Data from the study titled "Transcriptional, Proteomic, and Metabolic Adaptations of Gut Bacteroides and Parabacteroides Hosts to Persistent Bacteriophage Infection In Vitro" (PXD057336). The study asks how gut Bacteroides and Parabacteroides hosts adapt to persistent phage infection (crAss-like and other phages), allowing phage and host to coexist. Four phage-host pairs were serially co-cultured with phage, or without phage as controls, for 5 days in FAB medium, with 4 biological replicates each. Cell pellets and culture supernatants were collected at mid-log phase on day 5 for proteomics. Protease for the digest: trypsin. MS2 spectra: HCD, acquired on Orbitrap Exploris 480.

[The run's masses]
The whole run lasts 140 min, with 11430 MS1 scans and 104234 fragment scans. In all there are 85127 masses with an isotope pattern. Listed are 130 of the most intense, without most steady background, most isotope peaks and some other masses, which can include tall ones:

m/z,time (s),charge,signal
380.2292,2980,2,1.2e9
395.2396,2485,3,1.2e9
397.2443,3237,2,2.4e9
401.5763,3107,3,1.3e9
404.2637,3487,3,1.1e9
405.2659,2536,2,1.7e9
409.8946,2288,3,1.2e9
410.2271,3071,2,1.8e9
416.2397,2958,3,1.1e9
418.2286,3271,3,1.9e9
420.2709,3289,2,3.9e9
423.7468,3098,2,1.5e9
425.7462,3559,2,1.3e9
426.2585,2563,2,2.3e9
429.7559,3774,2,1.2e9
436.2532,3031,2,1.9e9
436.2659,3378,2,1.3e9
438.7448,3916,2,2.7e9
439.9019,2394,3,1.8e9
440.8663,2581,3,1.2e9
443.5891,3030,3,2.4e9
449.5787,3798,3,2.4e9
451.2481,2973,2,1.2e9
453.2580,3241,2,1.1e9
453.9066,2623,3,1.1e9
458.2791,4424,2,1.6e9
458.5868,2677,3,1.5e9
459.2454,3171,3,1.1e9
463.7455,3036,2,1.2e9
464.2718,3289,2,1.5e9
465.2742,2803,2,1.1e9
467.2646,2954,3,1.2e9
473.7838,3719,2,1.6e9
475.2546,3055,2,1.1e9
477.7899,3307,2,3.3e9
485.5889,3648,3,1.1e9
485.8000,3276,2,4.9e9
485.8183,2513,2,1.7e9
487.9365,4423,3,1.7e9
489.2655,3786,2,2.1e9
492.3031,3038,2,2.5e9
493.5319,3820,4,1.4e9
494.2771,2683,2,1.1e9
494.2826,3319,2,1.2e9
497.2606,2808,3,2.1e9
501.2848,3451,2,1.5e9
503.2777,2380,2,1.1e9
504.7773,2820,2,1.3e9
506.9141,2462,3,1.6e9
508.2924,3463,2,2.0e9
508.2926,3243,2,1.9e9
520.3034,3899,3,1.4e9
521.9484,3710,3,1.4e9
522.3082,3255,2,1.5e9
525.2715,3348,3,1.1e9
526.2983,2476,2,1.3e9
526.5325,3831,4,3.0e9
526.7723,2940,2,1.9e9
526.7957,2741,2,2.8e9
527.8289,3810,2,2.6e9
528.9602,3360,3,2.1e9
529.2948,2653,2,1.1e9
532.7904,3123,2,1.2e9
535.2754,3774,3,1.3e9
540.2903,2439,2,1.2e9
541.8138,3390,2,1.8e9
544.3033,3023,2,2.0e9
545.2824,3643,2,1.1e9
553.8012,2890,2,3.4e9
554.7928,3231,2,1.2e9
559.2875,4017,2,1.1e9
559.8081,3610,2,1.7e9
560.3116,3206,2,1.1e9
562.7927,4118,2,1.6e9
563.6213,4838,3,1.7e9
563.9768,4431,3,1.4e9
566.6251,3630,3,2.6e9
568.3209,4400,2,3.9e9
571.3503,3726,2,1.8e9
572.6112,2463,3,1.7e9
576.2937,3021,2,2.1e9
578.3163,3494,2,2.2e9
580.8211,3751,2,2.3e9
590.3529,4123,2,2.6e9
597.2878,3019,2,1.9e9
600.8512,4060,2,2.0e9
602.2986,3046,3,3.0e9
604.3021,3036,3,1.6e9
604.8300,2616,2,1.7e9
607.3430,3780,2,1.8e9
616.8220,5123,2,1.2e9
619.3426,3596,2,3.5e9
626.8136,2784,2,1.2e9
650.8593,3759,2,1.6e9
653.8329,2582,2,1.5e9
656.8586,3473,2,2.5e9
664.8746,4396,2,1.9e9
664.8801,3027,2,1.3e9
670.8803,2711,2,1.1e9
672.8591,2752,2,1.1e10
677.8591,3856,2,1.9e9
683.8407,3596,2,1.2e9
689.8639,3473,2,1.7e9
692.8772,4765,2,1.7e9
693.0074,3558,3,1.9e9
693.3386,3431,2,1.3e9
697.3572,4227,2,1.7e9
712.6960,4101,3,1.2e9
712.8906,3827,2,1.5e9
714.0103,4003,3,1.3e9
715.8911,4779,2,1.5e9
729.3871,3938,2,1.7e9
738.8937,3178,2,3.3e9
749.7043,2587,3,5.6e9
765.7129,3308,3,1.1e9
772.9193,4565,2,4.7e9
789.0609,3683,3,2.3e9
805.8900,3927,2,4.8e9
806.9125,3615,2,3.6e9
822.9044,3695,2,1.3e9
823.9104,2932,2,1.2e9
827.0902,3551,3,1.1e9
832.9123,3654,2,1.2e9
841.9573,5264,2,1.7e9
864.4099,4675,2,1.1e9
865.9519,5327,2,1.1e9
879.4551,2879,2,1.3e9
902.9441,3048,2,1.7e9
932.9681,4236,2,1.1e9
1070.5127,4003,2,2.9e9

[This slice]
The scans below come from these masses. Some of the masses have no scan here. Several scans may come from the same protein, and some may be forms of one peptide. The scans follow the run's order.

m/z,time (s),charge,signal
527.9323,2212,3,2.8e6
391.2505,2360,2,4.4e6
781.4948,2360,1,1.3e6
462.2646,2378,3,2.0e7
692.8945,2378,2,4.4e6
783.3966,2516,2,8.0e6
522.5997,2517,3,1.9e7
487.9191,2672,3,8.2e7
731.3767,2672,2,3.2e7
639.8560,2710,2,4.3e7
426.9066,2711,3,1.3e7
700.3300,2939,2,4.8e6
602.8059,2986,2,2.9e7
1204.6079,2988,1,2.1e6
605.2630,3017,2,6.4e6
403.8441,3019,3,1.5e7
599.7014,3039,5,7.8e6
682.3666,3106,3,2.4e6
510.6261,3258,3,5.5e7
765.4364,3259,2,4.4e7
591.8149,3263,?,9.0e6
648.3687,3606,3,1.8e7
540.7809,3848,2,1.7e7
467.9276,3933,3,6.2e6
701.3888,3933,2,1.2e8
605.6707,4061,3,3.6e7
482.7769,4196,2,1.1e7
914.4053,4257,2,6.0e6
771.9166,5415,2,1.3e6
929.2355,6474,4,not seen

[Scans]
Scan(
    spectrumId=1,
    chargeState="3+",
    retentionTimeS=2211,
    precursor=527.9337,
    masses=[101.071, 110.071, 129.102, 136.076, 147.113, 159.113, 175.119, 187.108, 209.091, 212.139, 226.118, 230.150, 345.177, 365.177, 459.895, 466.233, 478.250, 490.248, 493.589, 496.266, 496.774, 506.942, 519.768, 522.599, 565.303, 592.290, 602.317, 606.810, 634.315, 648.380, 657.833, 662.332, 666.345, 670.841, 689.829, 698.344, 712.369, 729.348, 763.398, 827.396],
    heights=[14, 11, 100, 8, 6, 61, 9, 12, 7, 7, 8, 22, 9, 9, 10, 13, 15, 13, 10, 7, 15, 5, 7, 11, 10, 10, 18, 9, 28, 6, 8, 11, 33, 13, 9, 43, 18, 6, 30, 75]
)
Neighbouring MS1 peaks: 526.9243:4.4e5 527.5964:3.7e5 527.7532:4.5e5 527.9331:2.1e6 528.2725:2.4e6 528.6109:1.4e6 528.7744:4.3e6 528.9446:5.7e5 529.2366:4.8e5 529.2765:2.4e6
Fragment annotation:
- y1 +R, 175.12
- y11++, 634.32
- y12++ +Q, 698.34
- b2 +SV, 187.11
- y6-H2O, 662.33
- y11-CH4SO++, 602.32
- y12-CH4SO++, 666.35
- y12-NH3++, 689.83
- a2, 159.11
- imm(Q), 101.07
- imm(Y), 136.08
Call: SVQGNRYPM[Oxidation]TSAVR
Est. probability: 60%
Source protein: DUF3108 domain-containing protein (DWZ32_09490, A0AB37M9Q9, Bacteroides intestinalis), if the peptide is right
Probable second peptide in the scan: TKDFVAM[Oxidation]TK [z=2] - y1 147.11, b2 230.15, b3 345.18, y4 466.23, y5 565.30, y6 712.37, y7 827.40

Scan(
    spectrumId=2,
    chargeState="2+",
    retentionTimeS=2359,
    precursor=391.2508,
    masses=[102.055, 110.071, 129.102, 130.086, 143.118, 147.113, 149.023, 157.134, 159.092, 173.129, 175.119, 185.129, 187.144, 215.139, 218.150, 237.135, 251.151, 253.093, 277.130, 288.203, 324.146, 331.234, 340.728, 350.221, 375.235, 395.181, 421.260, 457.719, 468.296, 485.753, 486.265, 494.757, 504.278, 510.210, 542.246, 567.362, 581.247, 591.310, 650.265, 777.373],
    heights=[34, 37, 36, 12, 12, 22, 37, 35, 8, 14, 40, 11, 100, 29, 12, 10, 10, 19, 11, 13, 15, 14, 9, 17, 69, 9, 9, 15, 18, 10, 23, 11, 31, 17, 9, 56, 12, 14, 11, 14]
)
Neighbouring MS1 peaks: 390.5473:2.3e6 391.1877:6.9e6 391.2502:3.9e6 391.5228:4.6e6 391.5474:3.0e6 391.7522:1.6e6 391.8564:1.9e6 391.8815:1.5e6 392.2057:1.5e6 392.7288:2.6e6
Fragment annotation:
- y1 +K, 147.11
- y2 +A, 218.15
- y3 +L, 331.23
- y4 +H, 468.30
- y5 +V, 567.36
- y6++ +L, 340.73
- b2 +TL, 215.14
- y1-H2O, 129.10
- y1-NH3, 130.09
- a2, 187.14
- internal LVH, 350.22
- imm(H), 110.07
Call: TLVHLAK
Est. probability: 99%
Source protein: Mercuric reductase (merA_2, A0A6N2UAH5, Bacteroides intestinalis)
Probable second peptide in the scan: AWHDASESIR [z=3] - y1 175.12, y2 288.20, y3 375.24, b3 395.18, y4 504.28, b4 510.21, b5 581.25, y5 591.31, y7 777.37

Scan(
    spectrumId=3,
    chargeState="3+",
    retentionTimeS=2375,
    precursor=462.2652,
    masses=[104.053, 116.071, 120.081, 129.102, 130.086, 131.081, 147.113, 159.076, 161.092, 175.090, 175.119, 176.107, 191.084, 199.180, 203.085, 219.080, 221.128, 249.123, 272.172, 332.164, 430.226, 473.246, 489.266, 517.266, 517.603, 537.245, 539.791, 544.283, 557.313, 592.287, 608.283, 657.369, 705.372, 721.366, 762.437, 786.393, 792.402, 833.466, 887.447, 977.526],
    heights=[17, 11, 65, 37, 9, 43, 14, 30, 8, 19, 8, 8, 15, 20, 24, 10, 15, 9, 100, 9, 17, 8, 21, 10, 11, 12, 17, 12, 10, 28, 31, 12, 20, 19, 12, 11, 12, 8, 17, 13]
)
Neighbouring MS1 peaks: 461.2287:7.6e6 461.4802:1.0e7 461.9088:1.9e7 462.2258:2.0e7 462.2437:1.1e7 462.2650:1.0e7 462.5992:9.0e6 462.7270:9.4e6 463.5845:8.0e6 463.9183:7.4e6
Fragment annotation:
- y1 +R, 175.12
- y2 +P, 272.17
- b10++, 557.31
- a2, 199.18
Call: LLKDKDATIDPR
Est. probability: 60%
Lower-ranked matches: LSADKLQKAGPEK (5%)
The fragments do not clearly separate these candidates.
Source protein: DUF2764 domain-containing protein (DWX27_22730, A0A3E4L0J6, Bacteroides intestinalis), if the peptide is right
Probable second peptide in the scan: MAIANTM[Oxidation]R [z=2] - b2 203.09, y4 537.25, y5 608.28, y6 721.37, y7 792.40

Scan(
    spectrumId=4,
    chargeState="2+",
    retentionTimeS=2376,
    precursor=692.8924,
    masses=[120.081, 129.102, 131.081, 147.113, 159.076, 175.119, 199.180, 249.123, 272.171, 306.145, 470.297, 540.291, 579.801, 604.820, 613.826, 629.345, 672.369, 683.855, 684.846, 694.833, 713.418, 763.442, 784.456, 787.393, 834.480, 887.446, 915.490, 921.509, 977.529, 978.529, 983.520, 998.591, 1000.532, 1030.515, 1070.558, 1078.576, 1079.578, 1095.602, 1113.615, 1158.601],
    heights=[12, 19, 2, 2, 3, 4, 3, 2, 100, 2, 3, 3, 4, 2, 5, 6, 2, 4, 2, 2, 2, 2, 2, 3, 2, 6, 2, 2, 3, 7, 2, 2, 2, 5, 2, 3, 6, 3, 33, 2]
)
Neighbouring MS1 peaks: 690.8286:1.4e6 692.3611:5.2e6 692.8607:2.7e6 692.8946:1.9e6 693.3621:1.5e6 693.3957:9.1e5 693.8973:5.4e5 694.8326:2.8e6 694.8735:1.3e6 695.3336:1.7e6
Fragment annotation:
- y1 +R, 175.12
- y2 +P, 272.17
- y6, 672.37
- y7 +D, 787.39
- y8 +K, 915.49
- y9 +D, 1030.52
- y10 +K, 1158.60
- b4, 470.30
- b6 +KD, 713.42
- b7 +A, 784.46
- b9 +TI, 998.59
- b10 +D, 1113.62
- b10-H2O, 1095.60
- a2, 199.18
Call: LLKDKDATIDPR
Est. probability: 99%
Source protein: DUF2764 domain-containing protein (DWX27_22730, A0A3E4L0J6, Bacteroides intestinalis)

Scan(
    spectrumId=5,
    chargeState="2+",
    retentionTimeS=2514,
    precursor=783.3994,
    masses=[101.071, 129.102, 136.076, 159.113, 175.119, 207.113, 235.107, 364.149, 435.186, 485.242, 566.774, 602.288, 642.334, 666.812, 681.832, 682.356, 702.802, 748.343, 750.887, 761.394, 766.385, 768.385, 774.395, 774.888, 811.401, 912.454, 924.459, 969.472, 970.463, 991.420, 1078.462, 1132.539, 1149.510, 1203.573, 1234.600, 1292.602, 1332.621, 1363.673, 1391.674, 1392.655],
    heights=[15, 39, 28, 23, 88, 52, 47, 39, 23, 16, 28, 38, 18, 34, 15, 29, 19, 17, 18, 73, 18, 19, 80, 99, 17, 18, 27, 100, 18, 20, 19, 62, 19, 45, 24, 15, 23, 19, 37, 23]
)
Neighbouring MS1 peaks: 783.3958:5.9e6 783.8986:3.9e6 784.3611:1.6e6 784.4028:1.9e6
Fragment annotation:
- y1 +R, 175.12
- y7, 761.39
- y8 +Y, 924.46
- b6, 642.33
- b12, 1292.60
- b13 +V, 1391.67
- y11-NH3, 1234.60
- y12-NH3++, 681.83
- b11-H2O++, 602.29
- a2, 159.11
- a13, 1363.67
- precursor-H2O++, 774.40
- precursor-NH3++, 774.89
- imm(Q), 101.07
- imm(Y), 136.08
Call: SVQGNRYPMTSAVR
Est. probability: 90%
Source protein: DUF3108 domain-containing protein (DWZ32_09490, A0AB37M9Q9, Bacteroides intestinalis)
Probable second peptide in the scan: AYEAYGTEHIQER [z=2] - b2 235.11, b3 364.15, b4 435.19, y6 811.40, y7 912.45, y8 969.47, y9 1132.54, y10 1203.57, y11 1332.62

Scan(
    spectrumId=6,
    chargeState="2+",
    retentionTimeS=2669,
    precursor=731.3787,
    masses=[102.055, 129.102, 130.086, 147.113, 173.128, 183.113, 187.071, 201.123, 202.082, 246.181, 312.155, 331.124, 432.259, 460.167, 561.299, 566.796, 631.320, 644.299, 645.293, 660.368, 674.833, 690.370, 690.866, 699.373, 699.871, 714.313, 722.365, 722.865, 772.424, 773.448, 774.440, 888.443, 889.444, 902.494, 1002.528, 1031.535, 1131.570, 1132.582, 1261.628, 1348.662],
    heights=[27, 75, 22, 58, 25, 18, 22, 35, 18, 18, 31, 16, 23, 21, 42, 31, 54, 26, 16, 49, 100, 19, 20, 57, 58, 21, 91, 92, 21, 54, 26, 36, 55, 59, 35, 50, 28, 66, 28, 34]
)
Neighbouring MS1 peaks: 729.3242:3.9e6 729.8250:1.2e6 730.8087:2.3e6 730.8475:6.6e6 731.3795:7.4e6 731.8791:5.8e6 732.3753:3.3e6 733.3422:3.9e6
Fragment annotation:
- y1 +K, 147.11
- y3 +RE, 432.26
- y4 +E, 561.30
- y5 +V, 660.37
- y6 +L, 773.45
- y7 +E, 902.49
- y8 +E, 1031.54
- y9 +T, 1132.58
- y9++, 566.80
- y10 +E, 1261.63
- y10++, 631.32
- y11 +S, 1348.66
- y11++, 674.83
- b2 +IS, 201.12
- y1-H2O, 129.10
- y1-NH3, 130.09
- b2-H2O, 183.11
- b3-H2O, 312.16
- a2, 173.13
- precursor-H2O++, 722.37
- precursor-NH3++, 722.87
- imm(E), 102.06
Call: ISETEELVEREK
Est. probability: 99%
Source protein: DUF2764 domain-containing protein (DWX27_22730, A0A3E4L0J6, Bacteroides intestinalis)

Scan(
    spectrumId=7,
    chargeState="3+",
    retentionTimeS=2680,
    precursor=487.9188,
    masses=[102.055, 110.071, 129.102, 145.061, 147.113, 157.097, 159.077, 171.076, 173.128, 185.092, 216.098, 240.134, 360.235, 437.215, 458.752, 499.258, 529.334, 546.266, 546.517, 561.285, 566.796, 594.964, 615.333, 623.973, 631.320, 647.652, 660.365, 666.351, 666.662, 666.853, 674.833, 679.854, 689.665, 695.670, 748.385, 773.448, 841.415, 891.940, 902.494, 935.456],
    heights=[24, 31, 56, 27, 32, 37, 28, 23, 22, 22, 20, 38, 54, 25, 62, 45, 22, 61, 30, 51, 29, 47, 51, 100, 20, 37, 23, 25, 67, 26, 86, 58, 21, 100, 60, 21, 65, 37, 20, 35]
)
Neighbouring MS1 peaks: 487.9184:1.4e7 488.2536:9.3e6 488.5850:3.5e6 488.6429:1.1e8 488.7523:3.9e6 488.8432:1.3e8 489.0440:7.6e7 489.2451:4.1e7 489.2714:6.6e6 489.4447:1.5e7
Same neutral mass as scan 6, in a different charge state and at about the same time. Shared peaks include that scan's y1, y5, y6, y7, y9++, y10++ and y11++.
Fragment annotation:
- y1 +K, 147.11
- y5, 660.37
- y6 +L, 773.45
- y7 +E, 902.49
- y9++ +TE, 566.80
- y10++ +E, 631.32
- y11++ +S, 674.83
- y1-H2O, 129.10
- a2, 173.13
- imm(E), 102.06
Call: ISETEELVEREK
Est. probability: 99%
Source protein: DUF2764 domain-containing protein (DWX27_22730, A0A3E4L0J6, Bacteroides intestinalis)

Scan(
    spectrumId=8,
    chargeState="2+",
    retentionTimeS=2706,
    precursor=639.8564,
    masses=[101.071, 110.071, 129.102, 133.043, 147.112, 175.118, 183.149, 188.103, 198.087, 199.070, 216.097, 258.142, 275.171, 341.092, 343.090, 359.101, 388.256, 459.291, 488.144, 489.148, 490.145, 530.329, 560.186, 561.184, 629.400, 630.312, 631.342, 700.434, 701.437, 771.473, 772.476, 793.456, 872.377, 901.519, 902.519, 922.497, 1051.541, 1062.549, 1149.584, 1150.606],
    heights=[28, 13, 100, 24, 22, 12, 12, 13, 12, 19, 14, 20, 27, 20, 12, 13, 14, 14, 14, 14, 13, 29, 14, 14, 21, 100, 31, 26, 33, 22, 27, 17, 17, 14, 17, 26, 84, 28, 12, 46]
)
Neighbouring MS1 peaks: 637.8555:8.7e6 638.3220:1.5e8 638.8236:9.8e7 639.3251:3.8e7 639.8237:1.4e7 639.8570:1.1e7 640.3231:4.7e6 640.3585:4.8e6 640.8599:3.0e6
Fragment annotation:
- y1 +R, 175.12
- y6, 793.46
- y7 +E, 922.50
- y8 +E, 1051.54
- y9 +V, 1150.61
- precursor-NH3++, 631.34
- imm(Q), 101.07
Call: KVEEQTLIYR
Est. probability: 99%
Source protein: DUF3108 domain-containing protein (DWZ32_09490, A0AB37M9Q9, Bacteroides intestinalis)
Probable second peptide in the scan: QSC[Carbamidomethyl]EAAVAAIQK [z=2] - y1 147.11, b2 216.10, y2 275.17, y3 388.26, y4 459.29, y5 530.33, y6 629.40, y7 700.43, y8 771.47

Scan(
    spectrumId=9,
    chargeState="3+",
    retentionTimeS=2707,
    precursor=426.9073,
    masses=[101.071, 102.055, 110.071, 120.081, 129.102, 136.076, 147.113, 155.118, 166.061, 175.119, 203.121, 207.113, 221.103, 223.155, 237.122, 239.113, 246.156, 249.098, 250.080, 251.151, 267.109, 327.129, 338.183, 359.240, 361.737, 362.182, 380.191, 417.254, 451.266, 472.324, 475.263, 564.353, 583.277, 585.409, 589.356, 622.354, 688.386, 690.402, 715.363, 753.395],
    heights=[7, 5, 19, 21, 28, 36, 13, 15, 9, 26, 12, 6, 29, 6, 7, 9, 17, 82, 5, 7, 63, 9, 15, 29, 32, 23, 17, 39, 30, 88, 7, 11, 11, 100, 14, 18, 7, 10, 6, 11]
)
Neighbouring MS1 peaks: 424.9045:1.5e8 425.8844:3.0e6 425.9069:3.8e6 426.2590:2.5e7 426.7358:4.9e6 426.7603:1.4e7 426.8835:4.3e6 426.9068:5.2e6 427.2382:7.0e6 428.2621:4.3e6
Fragment annotation:
- y1 +R, 175.12
- y2 +Y, 338.18
- y3 +I, 451.27
- y4 +L, 564.35
- b6, 715.36
- imm(Q), 101.07
- imm(E), 102.06
- imm(Y), 136.08
Call: KVEEQTLIYR
Est. probability: 90%
Source protein: DUF3108 domain-containing protein (DWZ32_09490, A0AB37M9Q9, Bacteroides intestinalis)
Probable second peptide in the scan: EHILLAR [z=2] - y2 246.16, b2 267.11, y3 359.24, b3 380.19, y4 472.32, y5 585.41

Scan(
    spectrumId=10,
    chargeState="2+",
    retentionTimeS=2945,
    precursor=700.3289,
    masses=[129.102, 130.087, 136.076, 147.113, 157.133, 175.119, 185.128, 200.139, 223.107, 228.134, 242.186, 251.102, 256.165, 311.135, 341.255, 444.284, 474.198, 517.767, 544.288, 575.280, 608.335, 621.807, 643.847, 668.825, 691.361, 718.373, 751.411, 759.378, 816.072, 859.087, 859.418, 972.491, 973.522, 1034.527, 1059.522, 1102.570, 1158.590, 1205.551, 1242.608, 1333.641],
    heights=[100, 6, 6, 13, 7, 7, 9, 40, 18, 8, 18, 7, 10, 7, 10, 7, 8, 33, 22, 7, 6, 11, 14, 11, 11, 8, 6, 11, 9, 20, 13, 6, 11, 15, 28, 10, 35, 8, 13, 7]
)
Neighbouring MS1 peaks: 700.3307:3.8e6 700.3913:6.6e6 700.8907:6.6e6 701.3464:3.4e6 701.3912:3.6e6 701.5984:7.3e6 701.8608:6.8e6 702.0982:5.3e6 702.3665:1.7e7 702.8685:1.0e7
Fragment annotation:
- y1 +R, 175.12
- y6, 751.41
- y9 +PAD, 1034.53
- y9++, 517.77
- y10++ +D, 575.28
- b2 +SY, 251.10
- a2, 223.11
- imm(Y), 136.08
Call: SYDPADYKIGDR
Est. probability: 90%
Source protein: DUF3108 domain-containing protein (DWZ32_09490, A0AB37M9Q9, Bacteroides intestinalis)
Probable second peptide in the scan: IKVSNVNTPNWK [z=2] - y1 147.11, b2 242.19, b3 341.26, y4 544.29, y6 759.38, y8 972.49, y9 1059.52, y10 1158.59

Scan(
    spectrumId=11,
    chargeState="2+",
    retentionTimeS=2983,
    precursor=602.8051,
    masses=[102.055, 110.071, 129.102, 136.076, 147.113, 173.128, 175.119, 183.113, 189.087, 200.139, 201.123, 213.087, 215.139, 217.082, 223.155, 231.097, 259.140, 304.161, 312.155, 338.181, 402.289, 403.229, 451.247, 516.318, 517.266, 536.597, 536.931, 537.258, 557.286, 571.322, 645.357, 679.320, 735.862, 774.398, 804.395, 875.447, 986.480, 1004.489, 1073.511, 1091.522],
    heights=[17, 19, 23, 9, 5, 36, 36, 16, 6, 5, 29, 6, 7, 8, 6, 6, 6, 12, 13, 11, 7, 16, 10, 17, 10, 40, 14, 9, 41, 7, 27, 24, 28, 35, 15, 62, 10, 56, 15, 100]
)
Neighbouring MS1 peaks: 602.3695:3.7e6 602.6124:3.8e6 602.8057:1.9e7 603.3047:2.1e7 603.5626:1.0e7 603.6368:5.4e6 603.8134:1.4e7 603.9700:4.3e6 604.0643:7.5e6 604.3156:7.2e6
Against scan 7, this peptide measures about 257.14 Da lighter. Moved by the same mass: scan 7's y5 to 403.23 (y3 here), y6 to 516.32 (y4 here), y7 to 645.36 (y5 here).
Fragment annotation:
- y1 +R, 175.12
- y2 +E, 304.16
- y3 +V, 403.23
- y4 +L, 516.32
- y5 +E, 645.36
- y6 +E, 774.40
- y7 +T, 875.45
- y8 +E, 1004.49
- y9 +S, 1091.52
- b2 +IS, 201.12
- y8-H2O, 986.48
- y9-H2O, 1073.51
- y9-H2O++, 537.26
- b2-H2O, 183.11
- b3-H2O, 312.16
- a2, 173.13
- internal SE-CO, 189.09
- internal ET-H2O, 213.09
- internal SE, 217.08
- internal ET, 231.10
- imm(E), 102.06
Call: ISETEELVER
Est. probability: 99%
Source protein: DUF2764 domain-containing protein (DWX27_22730, A0A3E4L0J6, Bacteroides intestinalis)

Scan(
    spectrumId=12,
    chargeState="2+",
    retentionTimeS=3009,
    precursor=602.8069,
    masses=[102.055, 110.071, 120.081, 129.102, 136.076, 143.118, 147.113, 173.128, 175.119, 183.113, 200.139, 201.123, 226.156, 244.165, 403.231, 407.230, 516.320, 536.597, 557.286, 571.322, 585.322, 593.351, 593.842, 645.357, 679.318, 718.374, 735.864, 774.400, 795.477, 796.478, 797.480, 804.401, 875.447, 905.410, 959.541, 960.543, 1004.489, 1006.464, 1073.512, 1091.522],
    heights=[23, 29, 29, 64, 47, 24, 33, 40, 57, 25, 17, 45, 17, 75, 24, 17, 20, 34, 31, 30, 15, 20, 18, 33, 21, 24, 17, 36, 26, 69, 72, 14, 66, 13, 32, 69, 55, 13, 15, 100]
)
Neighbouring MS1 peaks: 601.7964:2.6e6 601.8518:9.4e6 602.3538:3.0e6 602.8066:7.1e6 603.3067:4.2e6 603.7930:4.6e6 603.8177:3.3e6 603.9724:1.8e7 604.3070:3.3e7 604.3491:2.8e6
The same precursor as scan 11 and at about the same time. Shared peaks include that scan's y1, y3, y4, y5, y6, y7, y8 and y9.
Fragment annotation:
- y1 +R, 175.12
- y3 +VE, 403.23
- y4 +L, 516.32
- y5 +E, 645.36
- y6 +E, 774.40
- y7 +T, 875.45
- y8 +E, 1004.49
- y9 +S, 1091.52
- b2 +IS, 201.12
- y9-H2O, 1073.51
- b2-H2O, 183.11
- a2, 173.13
- imm(E), 102.06
Call: ISETEELVER
Est. probability: 99%
Source protein: DUF2764 domain-containing protein (DWX27_22730, A0A3E4L0J6, Bacteroides intestinalis)

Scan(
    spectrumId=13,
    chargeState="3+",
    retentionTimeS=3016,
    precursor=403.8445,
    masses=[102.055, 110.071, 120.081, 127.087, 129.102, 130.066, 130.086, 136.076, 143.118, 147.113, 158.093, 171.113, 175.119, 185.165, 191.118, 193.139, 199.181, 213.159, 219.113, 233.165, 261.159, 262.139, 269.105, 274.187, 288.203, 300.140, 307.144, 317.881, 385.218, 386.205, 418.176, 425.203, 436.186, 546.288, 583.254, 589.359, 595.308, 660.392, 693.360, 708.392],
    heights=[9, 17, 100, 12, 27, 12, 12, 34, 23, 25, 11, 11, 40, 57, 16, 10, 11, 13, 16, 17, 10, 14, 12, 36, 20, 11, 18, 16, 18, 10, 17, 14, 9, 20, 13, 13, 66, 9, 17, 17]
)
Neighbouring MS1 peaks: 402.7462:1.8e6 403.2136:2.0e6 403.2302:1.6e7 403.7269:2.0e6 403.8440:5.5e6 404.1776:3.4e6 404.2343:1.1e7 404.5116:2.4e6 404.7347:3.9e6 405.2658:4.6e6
Fragment annotation:
- y1 +K, 147.11
- y2 +C[Carbamidomethyl], 307.14
- y3 +E, 436.19
- y4 +F, 583.25
- y1-H2O, 129.10
- y1-NH3, 130.09
- y3-H2O, 418.18
- imm(E), 102.06
- imm(H), 110.07
- imm(F), 120.08
Call: AMHTWFEC[Carbamidomethyl]K
Est. probability: 99%
Source protein: DUF4494 domain-containing protein (DW712_22415, A0A3E4I5N9, Bacteroides intestinalis)

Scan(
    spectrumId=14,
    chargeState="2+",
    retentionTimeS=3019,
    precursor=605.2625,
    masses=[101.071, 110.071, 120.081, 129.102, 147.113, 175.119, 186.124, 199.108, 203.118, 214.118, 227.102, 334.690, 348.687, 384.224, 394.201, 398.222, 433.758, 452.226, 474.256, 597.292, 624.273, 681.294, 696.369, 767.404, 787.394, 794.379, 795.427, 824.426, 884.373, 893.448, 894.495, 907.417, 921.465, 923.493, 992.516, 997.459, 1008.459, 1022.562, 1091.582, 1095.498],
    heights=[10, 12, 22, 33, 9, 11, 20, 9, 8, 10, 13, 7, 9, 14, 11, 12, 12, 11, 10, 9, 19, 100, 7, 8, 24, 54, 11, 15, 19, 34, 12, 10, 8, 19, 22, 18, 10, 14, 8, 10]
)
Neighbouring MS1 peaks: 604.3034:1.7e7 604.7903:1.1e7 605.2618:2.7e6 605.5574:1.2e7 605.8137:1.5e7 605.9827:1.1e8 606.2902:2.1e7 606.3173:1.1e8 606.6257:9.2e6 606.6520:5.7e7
Fragment annotation:
- y1 +K, 147.11
- y1-H2O, 129.10
- imm(H), 110.07
- imm(F), 120.08
Call: AMHTWFEC[Carbamidomethyl]K
Est. probability: 60%
Source protein: DUF4494 domain-containing protein (DW712_22415, A0A3E4I5N9, Bacteroides intestinalis), if the peptide is right
Probable second peptide in the scan: GAPEAGNKVVVIGGDNYR [z=3] - y1 175.12, y3 452.23, y5 624.27, y6 681.29, y7 794.38, b9 824.43, y8 893.45, b10 923.49, y9 992.52, b11 1022.56, y10 1091.58

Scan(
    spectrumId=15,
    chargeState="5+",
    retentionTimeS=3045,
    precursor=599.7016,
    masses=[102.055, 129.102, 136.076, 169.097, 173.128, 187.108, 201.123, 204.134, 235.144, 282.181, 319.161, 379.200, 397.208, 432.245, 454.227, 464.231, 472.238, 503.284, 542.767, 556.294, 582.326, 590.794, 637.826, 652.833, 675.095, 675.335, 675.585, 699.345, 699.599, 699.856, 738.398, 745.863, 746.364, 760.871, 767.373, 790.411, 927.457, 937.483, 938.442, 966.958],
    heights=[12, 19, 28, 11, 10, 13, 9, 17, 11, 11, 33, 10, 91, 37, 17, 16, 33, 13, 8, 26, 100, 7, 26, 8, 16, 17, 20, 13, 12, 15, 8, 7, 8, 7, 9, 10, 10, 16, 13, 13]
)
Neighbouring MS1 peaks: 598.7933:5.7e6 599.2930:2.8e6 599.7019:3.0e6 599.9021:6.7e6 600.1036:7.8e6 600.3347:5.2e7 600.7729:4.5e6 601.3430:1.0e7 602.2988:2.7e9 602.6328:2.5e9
Fragment annotation:
- y4, 503.28
- y7 +SAE, 790.41
- y8 +H, 927.46
- y8++, 464.23
- y10++ +AI, 556.29
- y11++ +Y, 637.83
- y13++ +SE, 745.86
- y17++, 966.96
- b2 +IS, 201.12
- y1-H2O, 129.10
- a2, 173.13
- imm(E), 102.06
- imm(Y), 136.08
- y13++ iso1, 746.36
Call: ISPPPSVQQKPETDSEYAIHSAEEARK
Est. probability: 90%
Source protein: Ferrichrome ABC transporter substrate-binding protein (DWX27_14470, A0A412P702, Bacteroides intestinalis)

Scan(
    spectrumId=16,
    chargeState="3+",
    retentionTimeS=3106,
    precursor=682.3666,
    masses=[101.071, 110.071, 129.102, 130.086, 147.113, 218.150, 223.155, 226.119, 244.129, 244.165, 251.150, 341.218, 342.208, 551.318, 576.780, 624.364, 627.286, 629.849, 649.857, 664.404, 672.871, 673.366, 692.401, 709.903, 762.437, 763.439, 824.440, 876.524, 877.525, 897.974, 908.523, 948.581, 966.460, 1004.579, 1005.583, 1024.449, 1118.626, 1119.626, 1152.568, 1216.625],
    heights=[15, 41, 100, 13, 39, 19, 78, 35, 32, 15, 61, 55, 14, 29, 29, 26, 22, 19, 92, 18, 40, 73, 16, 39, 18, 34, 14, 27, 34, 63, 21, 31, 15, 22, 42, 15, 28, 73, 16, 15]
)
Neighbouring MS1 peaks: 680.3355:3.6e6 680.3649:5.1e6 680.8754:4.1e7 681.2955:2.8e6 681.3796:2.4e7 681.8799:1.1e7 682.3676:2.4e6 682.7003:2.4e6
Fragment annotation:
- y1 +K, 147.11
- y2 +P, 244.17
- y3 +P, 341.22
- y9, 948.58
- y14++, 709.90
- y17++ +GGD, 824.44
- y18++ +F, 897.97
- b2 +HI, 251.15
- b6, 627.29
- y1-H2O, 129.10
- y1-NH3, 130.09
- a2, 223.16
- imm(H), 110.07
Call: HIFGGDPANTSPKPITAPPK
Est. probability: 90%
Source protein: Ferrichrome ABC transporter substrate-binding protein (DWX27_14470, A0A412P702, Bacteroides intestinalis)

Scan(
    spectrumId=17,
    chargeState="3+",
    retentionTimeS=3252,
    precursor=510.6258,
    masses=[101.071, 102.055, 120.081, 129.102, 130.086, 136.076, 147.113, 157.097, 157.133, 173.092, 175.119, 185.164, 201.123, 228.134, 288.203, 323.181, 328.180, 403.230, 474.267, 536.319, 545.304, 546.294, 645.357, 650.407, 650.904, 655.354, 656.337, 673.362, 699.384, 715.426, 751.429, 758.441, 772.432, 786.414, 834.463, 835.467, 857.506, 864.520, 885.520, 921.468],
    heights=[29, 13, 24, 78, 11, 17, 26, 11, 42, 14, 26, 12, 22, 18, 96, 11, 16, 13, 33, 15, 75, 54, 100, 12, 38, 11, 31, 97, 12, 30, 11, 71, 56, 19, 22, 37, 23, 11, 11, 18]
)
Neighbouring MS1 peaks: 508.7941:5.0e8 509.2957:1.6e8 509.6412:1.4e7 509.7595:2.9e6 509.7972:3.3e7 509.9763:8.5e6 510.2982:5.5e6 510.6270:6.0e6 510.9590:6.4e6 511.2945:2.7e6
Fragment annotation:
- y1 +R, 175.12
- y2 +L, 288.20
- y3 +D, 403.23
- y4 +A, 474.27
- y5 +A, 545.30
- y6 +Q, 673.36
- y7 +V, 772.43
- y8 +L, 885.52
- b5, 546.29
- b6 +V, 645.36
- b6++, 323.18
- b7 +L, 758.44
- b8 +V, 857.51
- y6-H2O, 655.35
- y6-NH3, 656.34
- y6-H2O++, 328.18
- internal QV, 228.13
- imm(Q), 101.07
Call: KTSTQVLVQAADLR
Est. probability: 99%
Source protein: DUF4494 domain-containing protein (DW712_22415, A0A3E4I5N9, Bacteroides intestinalis)

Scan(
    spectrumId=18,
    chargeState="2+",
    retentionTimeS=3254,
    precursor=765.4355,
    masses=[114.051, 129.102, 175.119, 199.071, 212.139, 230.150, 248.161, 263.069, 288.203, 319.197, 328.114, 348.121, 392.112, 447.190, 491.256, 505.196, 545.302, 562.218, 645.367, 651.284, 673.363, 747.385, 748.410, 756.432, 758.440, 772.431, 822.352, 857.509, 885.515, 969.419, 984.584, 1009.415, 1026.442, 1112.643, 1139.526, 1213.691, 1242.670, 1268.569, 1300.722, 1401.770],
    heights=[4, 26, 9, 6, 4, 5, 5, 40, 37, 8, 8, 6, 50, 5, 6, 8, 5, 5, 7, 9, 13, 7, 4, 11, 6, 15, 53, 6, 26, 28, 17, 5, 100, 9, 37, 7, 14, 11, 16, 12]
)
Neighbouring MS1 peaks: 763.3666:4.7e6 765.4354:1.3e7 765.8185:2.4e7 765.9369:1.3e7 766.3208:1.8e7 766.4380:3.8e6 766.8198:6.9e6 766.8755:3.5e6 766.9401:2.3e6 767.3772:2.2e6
Same neutral mass as scan 17, in a different charge state and at about the same time. Shared peaks include that scan's b7, b8, y1, y2, y5, y6, y7 and y8.
Fragment annotation:
- y1 +R, 175.12
- y2 +L, 288.20
- y5 +AAD, 545.30
- y6 +Q, 673.36
- y7 +V, 772.43
- y8 +L, 885.52
- y9 +V, 984.58
- y10 +Q, 1112.64
- y11 +T, 1213.69
- y12 +S, 1300.72
- y13 +T, 1401.77
- b2 +KT, 230.15
- b7, 758.44
- b8 +V, 857.51
- b12, 1242.67
- b2-H2O, 212.14
- precursor-H2O++, 756.43
Call: KTSTQVLVQAADLR
Est. probability: 99%
Source protein: DUF4494 domain-containing protein (DW712_22415, A0A3E4I5N9, Bacteroides intestinalis)
Probable second peptide in the scan: M[Oxidation]DELGFGNC[Carbamidomethyl]TNTR [z=2] - b2 263.07, b3 392.11, y4 491.26, b4 505.20, b5 562.22, y5 651.28, y7 822.35, y8 969.42, y9 1026.44, y10 1139.53, y11 1268.57

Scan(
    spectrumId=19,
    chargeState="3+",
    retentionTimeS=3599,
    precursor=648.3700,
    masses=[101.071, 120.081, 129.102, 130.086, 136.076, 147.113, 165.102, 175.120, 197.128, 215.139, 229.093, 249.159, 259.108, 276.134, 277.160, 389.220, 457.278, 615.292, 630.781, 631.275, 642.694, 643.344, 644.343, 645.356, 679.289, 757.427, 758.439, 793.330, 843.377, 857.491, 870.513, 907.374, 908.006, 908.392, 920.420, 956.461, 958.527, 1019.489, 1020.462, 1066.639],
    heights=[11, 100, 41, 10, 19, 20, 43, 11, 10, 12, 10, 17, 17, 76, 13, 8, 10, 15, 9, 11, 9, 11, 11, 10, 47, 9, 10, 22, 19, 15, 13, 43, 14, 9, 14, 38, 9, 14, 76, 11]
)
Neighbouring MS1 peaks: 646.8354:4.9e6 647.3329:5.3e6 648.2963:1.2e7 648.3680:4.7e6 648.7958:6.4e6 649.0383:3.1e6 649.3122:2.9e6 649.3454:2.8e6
Compared with scan 17, this peptide measures about 413.23 Da heavier. The peaks in common include scan 17's b6 and b7. Shifted by that mass: scan 17's y5 to 958.53 (y9 here).
Fragment annotation:
- y1 +K, 147.11
- y9, 958.53
- y16++, 857.49
- y17++ +T, 908.01
- b6, 645.36
- b7 +L, 758.44
- y1-H2O, 129.10
- y1-NH3, 130.09
- precursor-NH3+++, 642.69
- imm(Q), 101.07
Call: KTSTQVLVQAADLRDAVK
Est. probability: 90%
Source protein: DUF4494 domain-containing protein (DW712_22415, A0A3E4I5N9, Bacteroides intestinalis)
Probable second peptide in the scan: FQLNNPM[Oxidation]MER [z=2] - y1 175.12, b2 276.13, b3 389.22, y5 679.29, y6 793.33, y7 907.37, y8 1020.46

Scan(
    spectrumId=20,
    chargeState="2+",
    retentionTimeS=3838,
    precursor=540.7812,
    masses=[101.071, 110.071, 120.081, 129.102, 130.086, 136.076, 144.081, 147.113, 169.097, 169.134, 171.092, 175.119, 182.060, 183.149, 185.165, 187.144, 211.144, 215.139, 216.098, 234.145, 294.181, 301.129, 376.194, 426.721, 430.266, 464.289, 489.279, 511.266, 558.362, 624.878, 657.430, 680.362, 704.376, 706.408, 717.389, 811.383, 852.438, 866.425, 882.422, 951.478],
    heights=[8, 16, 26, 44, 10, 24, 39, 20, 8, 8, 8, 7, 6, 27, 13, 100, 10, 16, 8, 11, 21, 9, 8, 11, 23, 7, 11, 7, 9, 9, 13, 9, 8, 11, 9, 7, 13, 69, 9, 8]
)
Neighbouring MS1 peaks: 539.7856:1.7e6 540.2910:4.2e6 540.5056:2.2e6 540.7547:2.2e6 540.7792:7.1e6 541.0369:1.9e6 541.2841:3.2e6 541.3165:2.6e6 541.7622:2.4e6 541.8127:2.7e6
Fragment annotation:
- y1 +K, 147.11
- y2 +F, 294.18
- y4 +GL, 464.29
- y6 +TD, 680.36
- y8 +GE, 866.43
- b2 +TL, 215.14
- y1-H2O, 129.10
- y1-NH3, 130.09
- a2, 187.14
- imm(F), 120.08
Call: TLGETDGLFK
Est. probability: 99%
Source protein: Mercuric reductase (merA_2, A0A6N2UAH5, Bacteroides intestinalis)

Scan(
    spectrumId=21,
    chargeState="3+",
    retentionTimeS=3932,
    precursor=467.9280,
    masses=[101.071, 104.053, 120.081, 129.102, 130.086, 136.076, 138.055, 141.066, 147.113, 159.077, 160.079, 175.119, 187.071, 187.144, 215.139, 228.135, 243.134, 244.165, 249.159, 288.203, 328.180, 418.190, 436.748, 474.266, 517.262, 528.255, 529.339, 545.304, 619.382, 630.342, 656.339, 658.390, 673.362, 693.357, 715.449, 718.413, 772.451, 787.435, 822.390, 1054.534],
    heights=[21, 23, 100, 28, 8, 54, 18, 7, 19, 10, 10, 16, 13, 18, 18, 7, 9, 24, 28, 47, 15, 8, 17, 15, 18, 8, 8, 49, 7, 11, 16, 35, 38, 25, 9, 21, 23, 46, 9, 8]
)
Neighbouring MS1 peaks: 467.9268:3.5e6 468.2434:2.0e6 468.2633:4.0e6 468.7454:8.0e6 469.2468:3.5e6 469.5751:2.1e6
Against scan 17, the neutral mass is about 128.09 Da lighter. Shared peaks include scan 17's y1, y2, y4, y5 and y6. Moved by the same mass: scan 17's b5 to 418.19 (b4 here), b6 to 517.26 (b5 here), b7 to 630.34 (b6 here).
Fragment annotation:
- y1 +R, 175.12
- y2 +L, 288.20
- y4 +AD, 474.27
- y5 +A, 545.30
- y6 +Q, 673.36
- b4, 418.19
- b5 +V, 517.26
- b6 +L, 630.34
- y6-NH3, 656.34
- y6-H2O++, 328.18
- imm(Q), 101.07
Call: TSTQVLVQAADLR
Est. probability: 99%
Source protein: DUF4494 domain-containing protein (DW712_22415, A0A3E4I5N9, Bacteroides intestinalis)

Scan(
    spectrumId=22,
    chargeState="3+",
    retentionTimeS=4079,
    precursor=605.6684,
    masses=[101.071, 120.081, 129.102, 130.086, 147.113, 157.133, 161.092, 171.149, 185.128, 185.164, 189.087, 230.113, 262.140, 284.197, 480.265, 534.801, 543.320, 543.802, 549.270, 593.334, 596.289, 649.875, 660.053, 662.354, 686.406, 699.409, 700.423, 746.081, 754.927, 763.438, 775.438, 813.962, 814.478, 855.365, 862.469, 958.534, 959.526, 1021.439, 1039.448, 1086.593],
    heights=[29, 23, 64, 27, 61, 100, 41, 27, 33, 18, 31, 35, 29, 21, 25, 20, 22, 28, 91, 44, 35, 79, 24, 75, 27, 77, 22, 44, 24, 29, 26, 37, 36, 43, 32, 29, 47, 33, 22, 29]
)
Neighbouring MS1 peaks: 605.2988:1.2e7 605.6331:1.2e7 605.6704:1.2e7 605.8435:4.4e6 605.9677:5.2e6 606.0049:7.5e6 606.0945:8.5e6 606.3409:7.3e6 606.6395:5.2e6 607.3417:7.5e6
Fragment annotation:
- y1 +K, 147.11
- y9, 958.53
- y10 +Q, 1086.59
- y10++, 543.80
- y11++ +V, 593.33
- y12++ +L, 649.88
- y13++ +V, 699.41
- y14++ +Q, 763.44
- y15++ +T, 813.96
- b2 +TS, 189.09
- y1-H2O, 129.10
- y1-NH3, 130.09
- y14-NH3++, 754.93
- a2, 161.09
- a3, 262.14
- imm(Q), 101.07
Call: TSTQVLVQAADLRDAVK
Est. probability: 99%
Source protein: DUF4494 domain-containing protein (DW712_22415, A0A3E4I5N9, Bacteroides intestinalis)
Probable second peptide in the scan: VVEHEC[Carbamidomethyl]TPSILGMVDK [z=3] - y5 549.27, y6 662.35, y7 775.44, b7 855.37, y8 862.47, y9 959.53, b9 1039.45

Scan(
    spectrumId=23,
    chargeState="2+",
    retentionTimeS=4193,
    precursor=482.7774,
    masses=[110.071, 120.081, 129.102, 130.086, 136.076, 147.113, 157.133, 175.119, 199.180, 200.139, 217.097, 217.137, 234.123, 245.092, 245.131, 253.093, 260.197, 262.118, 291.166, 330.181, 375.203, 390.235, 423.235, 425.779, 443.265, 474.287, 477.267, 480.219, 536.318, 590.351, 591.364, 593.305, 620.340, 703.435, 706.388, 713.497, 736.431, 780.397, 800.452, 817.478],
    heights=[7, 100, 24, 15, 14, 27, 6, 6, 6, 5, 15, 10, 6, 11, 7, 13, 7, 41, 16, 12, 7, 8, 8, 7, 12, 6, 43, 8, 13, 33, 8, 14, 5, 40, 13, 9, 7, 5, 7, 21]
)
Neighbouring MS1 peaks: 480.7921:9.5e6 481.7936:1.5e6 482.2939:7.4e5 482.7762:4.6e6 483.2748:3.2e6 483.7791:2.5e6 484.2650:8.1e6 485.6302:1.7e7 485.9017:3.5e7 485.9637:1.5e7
Fragment annotation:
- y1 +K, 147.11
- y3 +GS, 291.17
- y4 +V, 390.24
- y5 +S, 477.27
- y6 +L, 590.35
- y7 +L, 703.44
- y8 +N, 817.48
- b2 +FN, 262.12
- b3 +L, 375.20
- y1-H2O, 129.10
- y1-NH3, 130.09
- y8-NH3, 800.45
- b2-NH3, 245.09
- a2, 234.12
- imm(F), 120.08
Call: FNLLSVGSK
Est. probability: 99%
Source protein: DUF3108 domain-containing protein (DWZ32_09490, A0AB37M9Q9, Bacteroides intestinalis)

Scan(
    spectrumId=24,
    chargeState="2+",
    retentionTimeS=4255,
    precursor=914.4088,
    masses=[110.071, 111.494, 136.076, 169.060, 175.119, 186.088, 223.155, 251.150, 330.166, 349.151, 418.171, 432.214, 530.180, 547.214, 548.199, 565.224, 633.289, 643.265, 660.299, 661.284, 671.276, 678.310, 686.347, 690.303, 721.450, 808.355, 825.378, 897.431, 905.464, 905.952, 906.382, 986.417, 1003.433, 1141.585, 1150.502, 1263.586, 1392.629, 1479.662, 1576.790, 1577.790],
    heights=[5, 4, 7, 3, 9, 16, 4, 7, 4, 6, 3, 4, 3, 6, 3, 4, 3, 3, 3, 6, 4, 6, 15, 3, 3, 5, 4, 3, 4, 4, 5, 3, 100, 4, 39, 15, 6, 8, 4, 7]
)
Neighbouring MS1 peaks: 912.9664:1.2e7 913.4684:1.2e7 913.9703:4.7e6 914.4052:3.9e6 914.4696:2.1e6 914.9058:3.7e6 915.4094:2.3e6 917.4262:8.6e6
Fragment annotation:
- y1 +R, 175.12
- y6, 690.30
- y8 +SE, 906.38
- y9 +P, 1003.43
- y10 +F, 1150.50
- y11 +L, 1263.59
- y12 +E, 1392.63
- y13 +S, 1479.66
- b2 +AN, 186.09
- b3 +Y, 349.15
- b5 +SE, 565.22
- b6 +L, 678.31
- b7 +F, 825.38
- b2-NH3, 169.06
- b4-H2O, 418.17
- b5-H2O, 547.21
- b5-NH3, 548.20
- b6-H2O, 660.30
- b6-NH3, 661.28
- b7-NH3, 808.36
- internal SEL, 330.17
- imm(Y), 136.08
Call: ANYSELFPSEEEAADR
Est. probability: 99%
Source protein: DUF4494 domain-containing protein (DW712_22415, A0A3E4I5N9, Bacteroides intestinalis)

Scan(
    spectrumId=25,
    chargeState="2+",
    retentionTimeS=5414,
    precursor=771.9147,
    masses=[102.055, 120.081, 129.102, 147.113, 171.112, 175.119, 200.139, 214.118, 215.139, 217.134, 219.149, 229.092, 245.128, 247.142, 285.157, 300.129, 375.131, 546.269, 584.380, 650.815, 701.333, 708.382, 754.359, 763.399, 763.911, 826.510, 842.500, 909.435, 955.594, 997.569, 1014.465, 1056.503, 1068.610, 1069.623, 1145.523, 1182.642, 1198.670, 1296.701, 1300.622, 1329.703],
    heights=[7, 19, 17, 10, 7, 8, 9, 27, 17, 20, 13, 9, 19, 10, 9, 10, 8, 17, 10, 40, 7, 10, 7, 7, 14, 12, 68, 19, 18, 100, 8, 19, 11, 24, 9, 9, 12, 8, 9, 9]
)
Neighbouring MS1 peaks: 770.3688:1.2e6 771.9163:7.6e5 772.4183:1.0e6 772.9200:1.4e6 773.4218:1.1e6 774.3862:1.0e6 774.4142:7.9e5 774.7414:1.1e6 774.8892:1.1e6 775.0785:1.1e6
Fragment annotation:
- y1 +K, 147.11
- y8, 842.50
- y9 +L, 955.59
- y10 +N, 1069.62
- y11 +E, 1198.67
- y12 +M, 1329.70
- b2 +VN, 214.12
- b6, 701.33
- y1-H2O, 129.10
- precursor-NH3++, 763.40
- internal NME, 375.13
- imm(E), 102.06
Call: VNMENLPEVIASVK
Est. probability: 90%
Source protein: Transglutaminase-like superfamily protein (BILFYP9_03032, A0A6N2W0Z7, Bacteroides intestinalis)
Probable second peptide in the scan: FVNNAPAAVLELER [z=2] - y1 175.12, b2 247.14, b5 546.27, y9 997.57, y10 1068.61, y11 1182.64

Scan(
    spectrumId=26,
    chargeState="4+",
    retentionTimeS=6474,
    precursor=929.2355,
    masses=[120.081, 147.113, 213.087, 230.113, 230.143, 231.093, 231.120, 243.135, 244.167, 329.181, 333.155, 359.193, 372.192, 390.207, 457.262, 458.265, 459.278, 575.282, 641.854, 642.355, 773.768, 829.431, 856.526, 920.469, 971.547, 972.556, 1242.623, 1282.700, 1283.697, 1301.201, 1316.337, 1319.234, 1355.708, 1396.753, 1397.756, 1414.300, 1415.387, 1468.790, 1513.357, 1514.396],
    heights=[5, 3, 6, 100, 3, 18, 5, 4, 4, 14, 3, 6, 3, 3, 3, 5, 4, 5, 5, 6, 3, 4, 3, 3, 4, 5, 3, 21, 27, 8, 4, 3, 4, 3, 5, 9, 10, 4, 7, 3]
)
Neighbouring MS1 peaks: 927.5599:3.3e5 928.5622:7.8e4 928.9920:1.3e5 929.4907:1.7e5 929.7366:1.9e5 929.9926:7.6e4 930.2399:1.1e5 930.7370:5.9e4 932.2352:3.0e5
Fragment annotation: none made
Call: no peptide assigned

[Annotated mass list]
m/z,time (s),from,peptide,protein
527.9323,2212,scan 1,SVQGNRYPM[Oxidation]TSAVR (uncertain),"DUF3108 domain-containing protein (A0AB37M9Q9), if the peptide is right"
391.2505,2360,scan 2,TLVHLAK,Mercuric reductase (A0A6N2UAH5)
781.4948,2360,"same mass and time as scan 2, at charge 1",TLVHLAK,Mercuric reductase (A0A6N2UAH5)
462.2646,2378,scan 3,LLKDKDATIDPR (uncertain),"DUF2764 domain-containing protein (A0A3E4L0J6), if the peptide is right"
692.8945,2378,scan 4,LLKDKDATIDPR,DUF2764 domain-containing protein (A0A3E4L0J6)
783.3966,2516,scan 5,SVQGNRYPMTSAVR,DUF3108 domain-containing protein (A0AB37M9Q9)
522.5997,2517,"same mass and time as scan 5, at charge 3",SVQGNRYPMTSAVR,DUF3108 domain-containing protein (A0AB37M9Q9)
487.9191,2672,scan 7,ISETEELVEREK,DUF2764 domain-containing protein (A0A3E4L0J6)
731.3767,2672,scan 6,ISETEELVEREK,DUF2764 domain-containing protein (A0A3E4L0J6)
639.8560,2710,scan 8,KVEEQTLIYR,DUF3108 domain-containing protein (A0AB37M9Q9)
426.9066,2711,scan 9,KVEEQTLIYR,DUF3108 domain-containing protein (A0AB37M9Q9)
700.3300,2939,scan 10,SYDPADYKIGDR,DUF3108 domain-containing protein (A0AB37M9Q9)
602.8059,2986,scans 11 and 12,ISETEELVER,DUF2764 domain-containing protein (A0A3E4L0J6)
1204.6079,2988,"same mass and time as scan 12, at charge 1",ISETEELVER,DUF2764 domain-containing protein (A0A3E4L0J6)
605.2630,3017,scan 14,AMHTWFEC[Carbamidomethyl]K (uncertain),"DUF4494 domain-containing protein (A0A3E4I5N9), if the peptide is right"
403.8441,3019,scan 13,AMHTWFEC[Carbamidomethyl]K,DUF4494 domain-containing protein (A0A3E4I5N9)
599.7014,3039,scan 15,ISPPPSVQQKPETDSEYAIHSAEEARK,Ferrichrome ABC transporter substrate-binding protein (A0A412P702)
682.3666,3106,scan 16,HIFGGDPANTSPKPITAPPK,Ferrichrome ABC transporter substrate-binding protein (A0A412P702)
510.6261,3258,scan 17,KTSTQVLVQAADLR,DUF4494 domain-containing protein (A0A3E4I5N9)
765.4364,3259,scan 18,KTSTQVLVQAADLR,DUF4494 domain-containing protein (A0A3E4I5N9)
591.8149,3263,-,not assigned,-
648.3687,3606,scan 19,KTSTQVLVQAADLRDAVK,DUF4494 domain-containing protein (A0A3E4I5N9)
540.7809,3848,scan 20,TLGETDGLFK,Mercuric reductase (A0A6N2UAH5)
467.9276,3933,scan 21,TSTQVLVQAADLR,DUF4494 domain-containing protein (A0A3E4I5N9)
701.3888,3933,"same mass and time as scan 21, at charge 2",TSTQVLVQAADLR,DUF4494 domain-containing protein (A0A3E4I5N9)
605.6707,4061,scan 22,TSTQVLVQAADLRDAVK,DUF4494 domain-containing protein (A0A3E4I5N9)
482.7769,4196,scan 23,FNLLSVGSK,DUF3108 domain-containing protein (A0AB37M9Q9)
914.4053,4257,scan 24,ANYSELFPSEEEAADR,DUF4494 domain-containing protein (A0A3E4I5N9)
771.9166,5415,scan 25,VNMENLPEVIASVK,Transglutaminase-like superfamily protein (A0A6N2W0Z7)
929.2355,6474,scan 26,not assigned,-

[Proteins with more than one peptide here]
- Scans 2 and 20: 2 peptides of Mercuric reductase (merA_2, A0A6N2UAH5, Bacteroides intestinalis). These scans cover residues 53-59 and 382-391 of its 451 residues.
- Scans 4, 6, 7, 11 and 12: 3 peptides of DUF2764 domain-containing protein (DWX27_22730, A0A3E4L0J6, Bacteroides intestinalis). These scans cover residues 60-71 and 202-213 of its 280 residues. Scan 3 may belong here too.
- Scans 5, 8, 9, 10 and 23: 4 peptides of DUF3108 domain-containing protein (DWZ32_09490, A0AB37M9Q9, Bacteroides intestinalis). These scans cover residues 90-98, 185-196, 206-215 and 277-290 of its 292 residues. Scan 1 may belong here too.
- Scans 13, 17, 18, 19, 21, 22 and 24: 6 peptides of DUF4494 domain-containing protein (DW712_22415, A0A3E4I5N9, Bacteroides intestinalis). These scans cover residues 2-10, 63-78 and 98-115 of its 154 residues. Scan 14 may belong here too.
- Scans 15 and 16: 2 peptides of Ferrichrome ABC transporter substrate-binding protein (DWX27_14470, A0A412P702, Bacteroides intestinalis). These scans cover residues 87-106 and 109-135 of its 147 residues.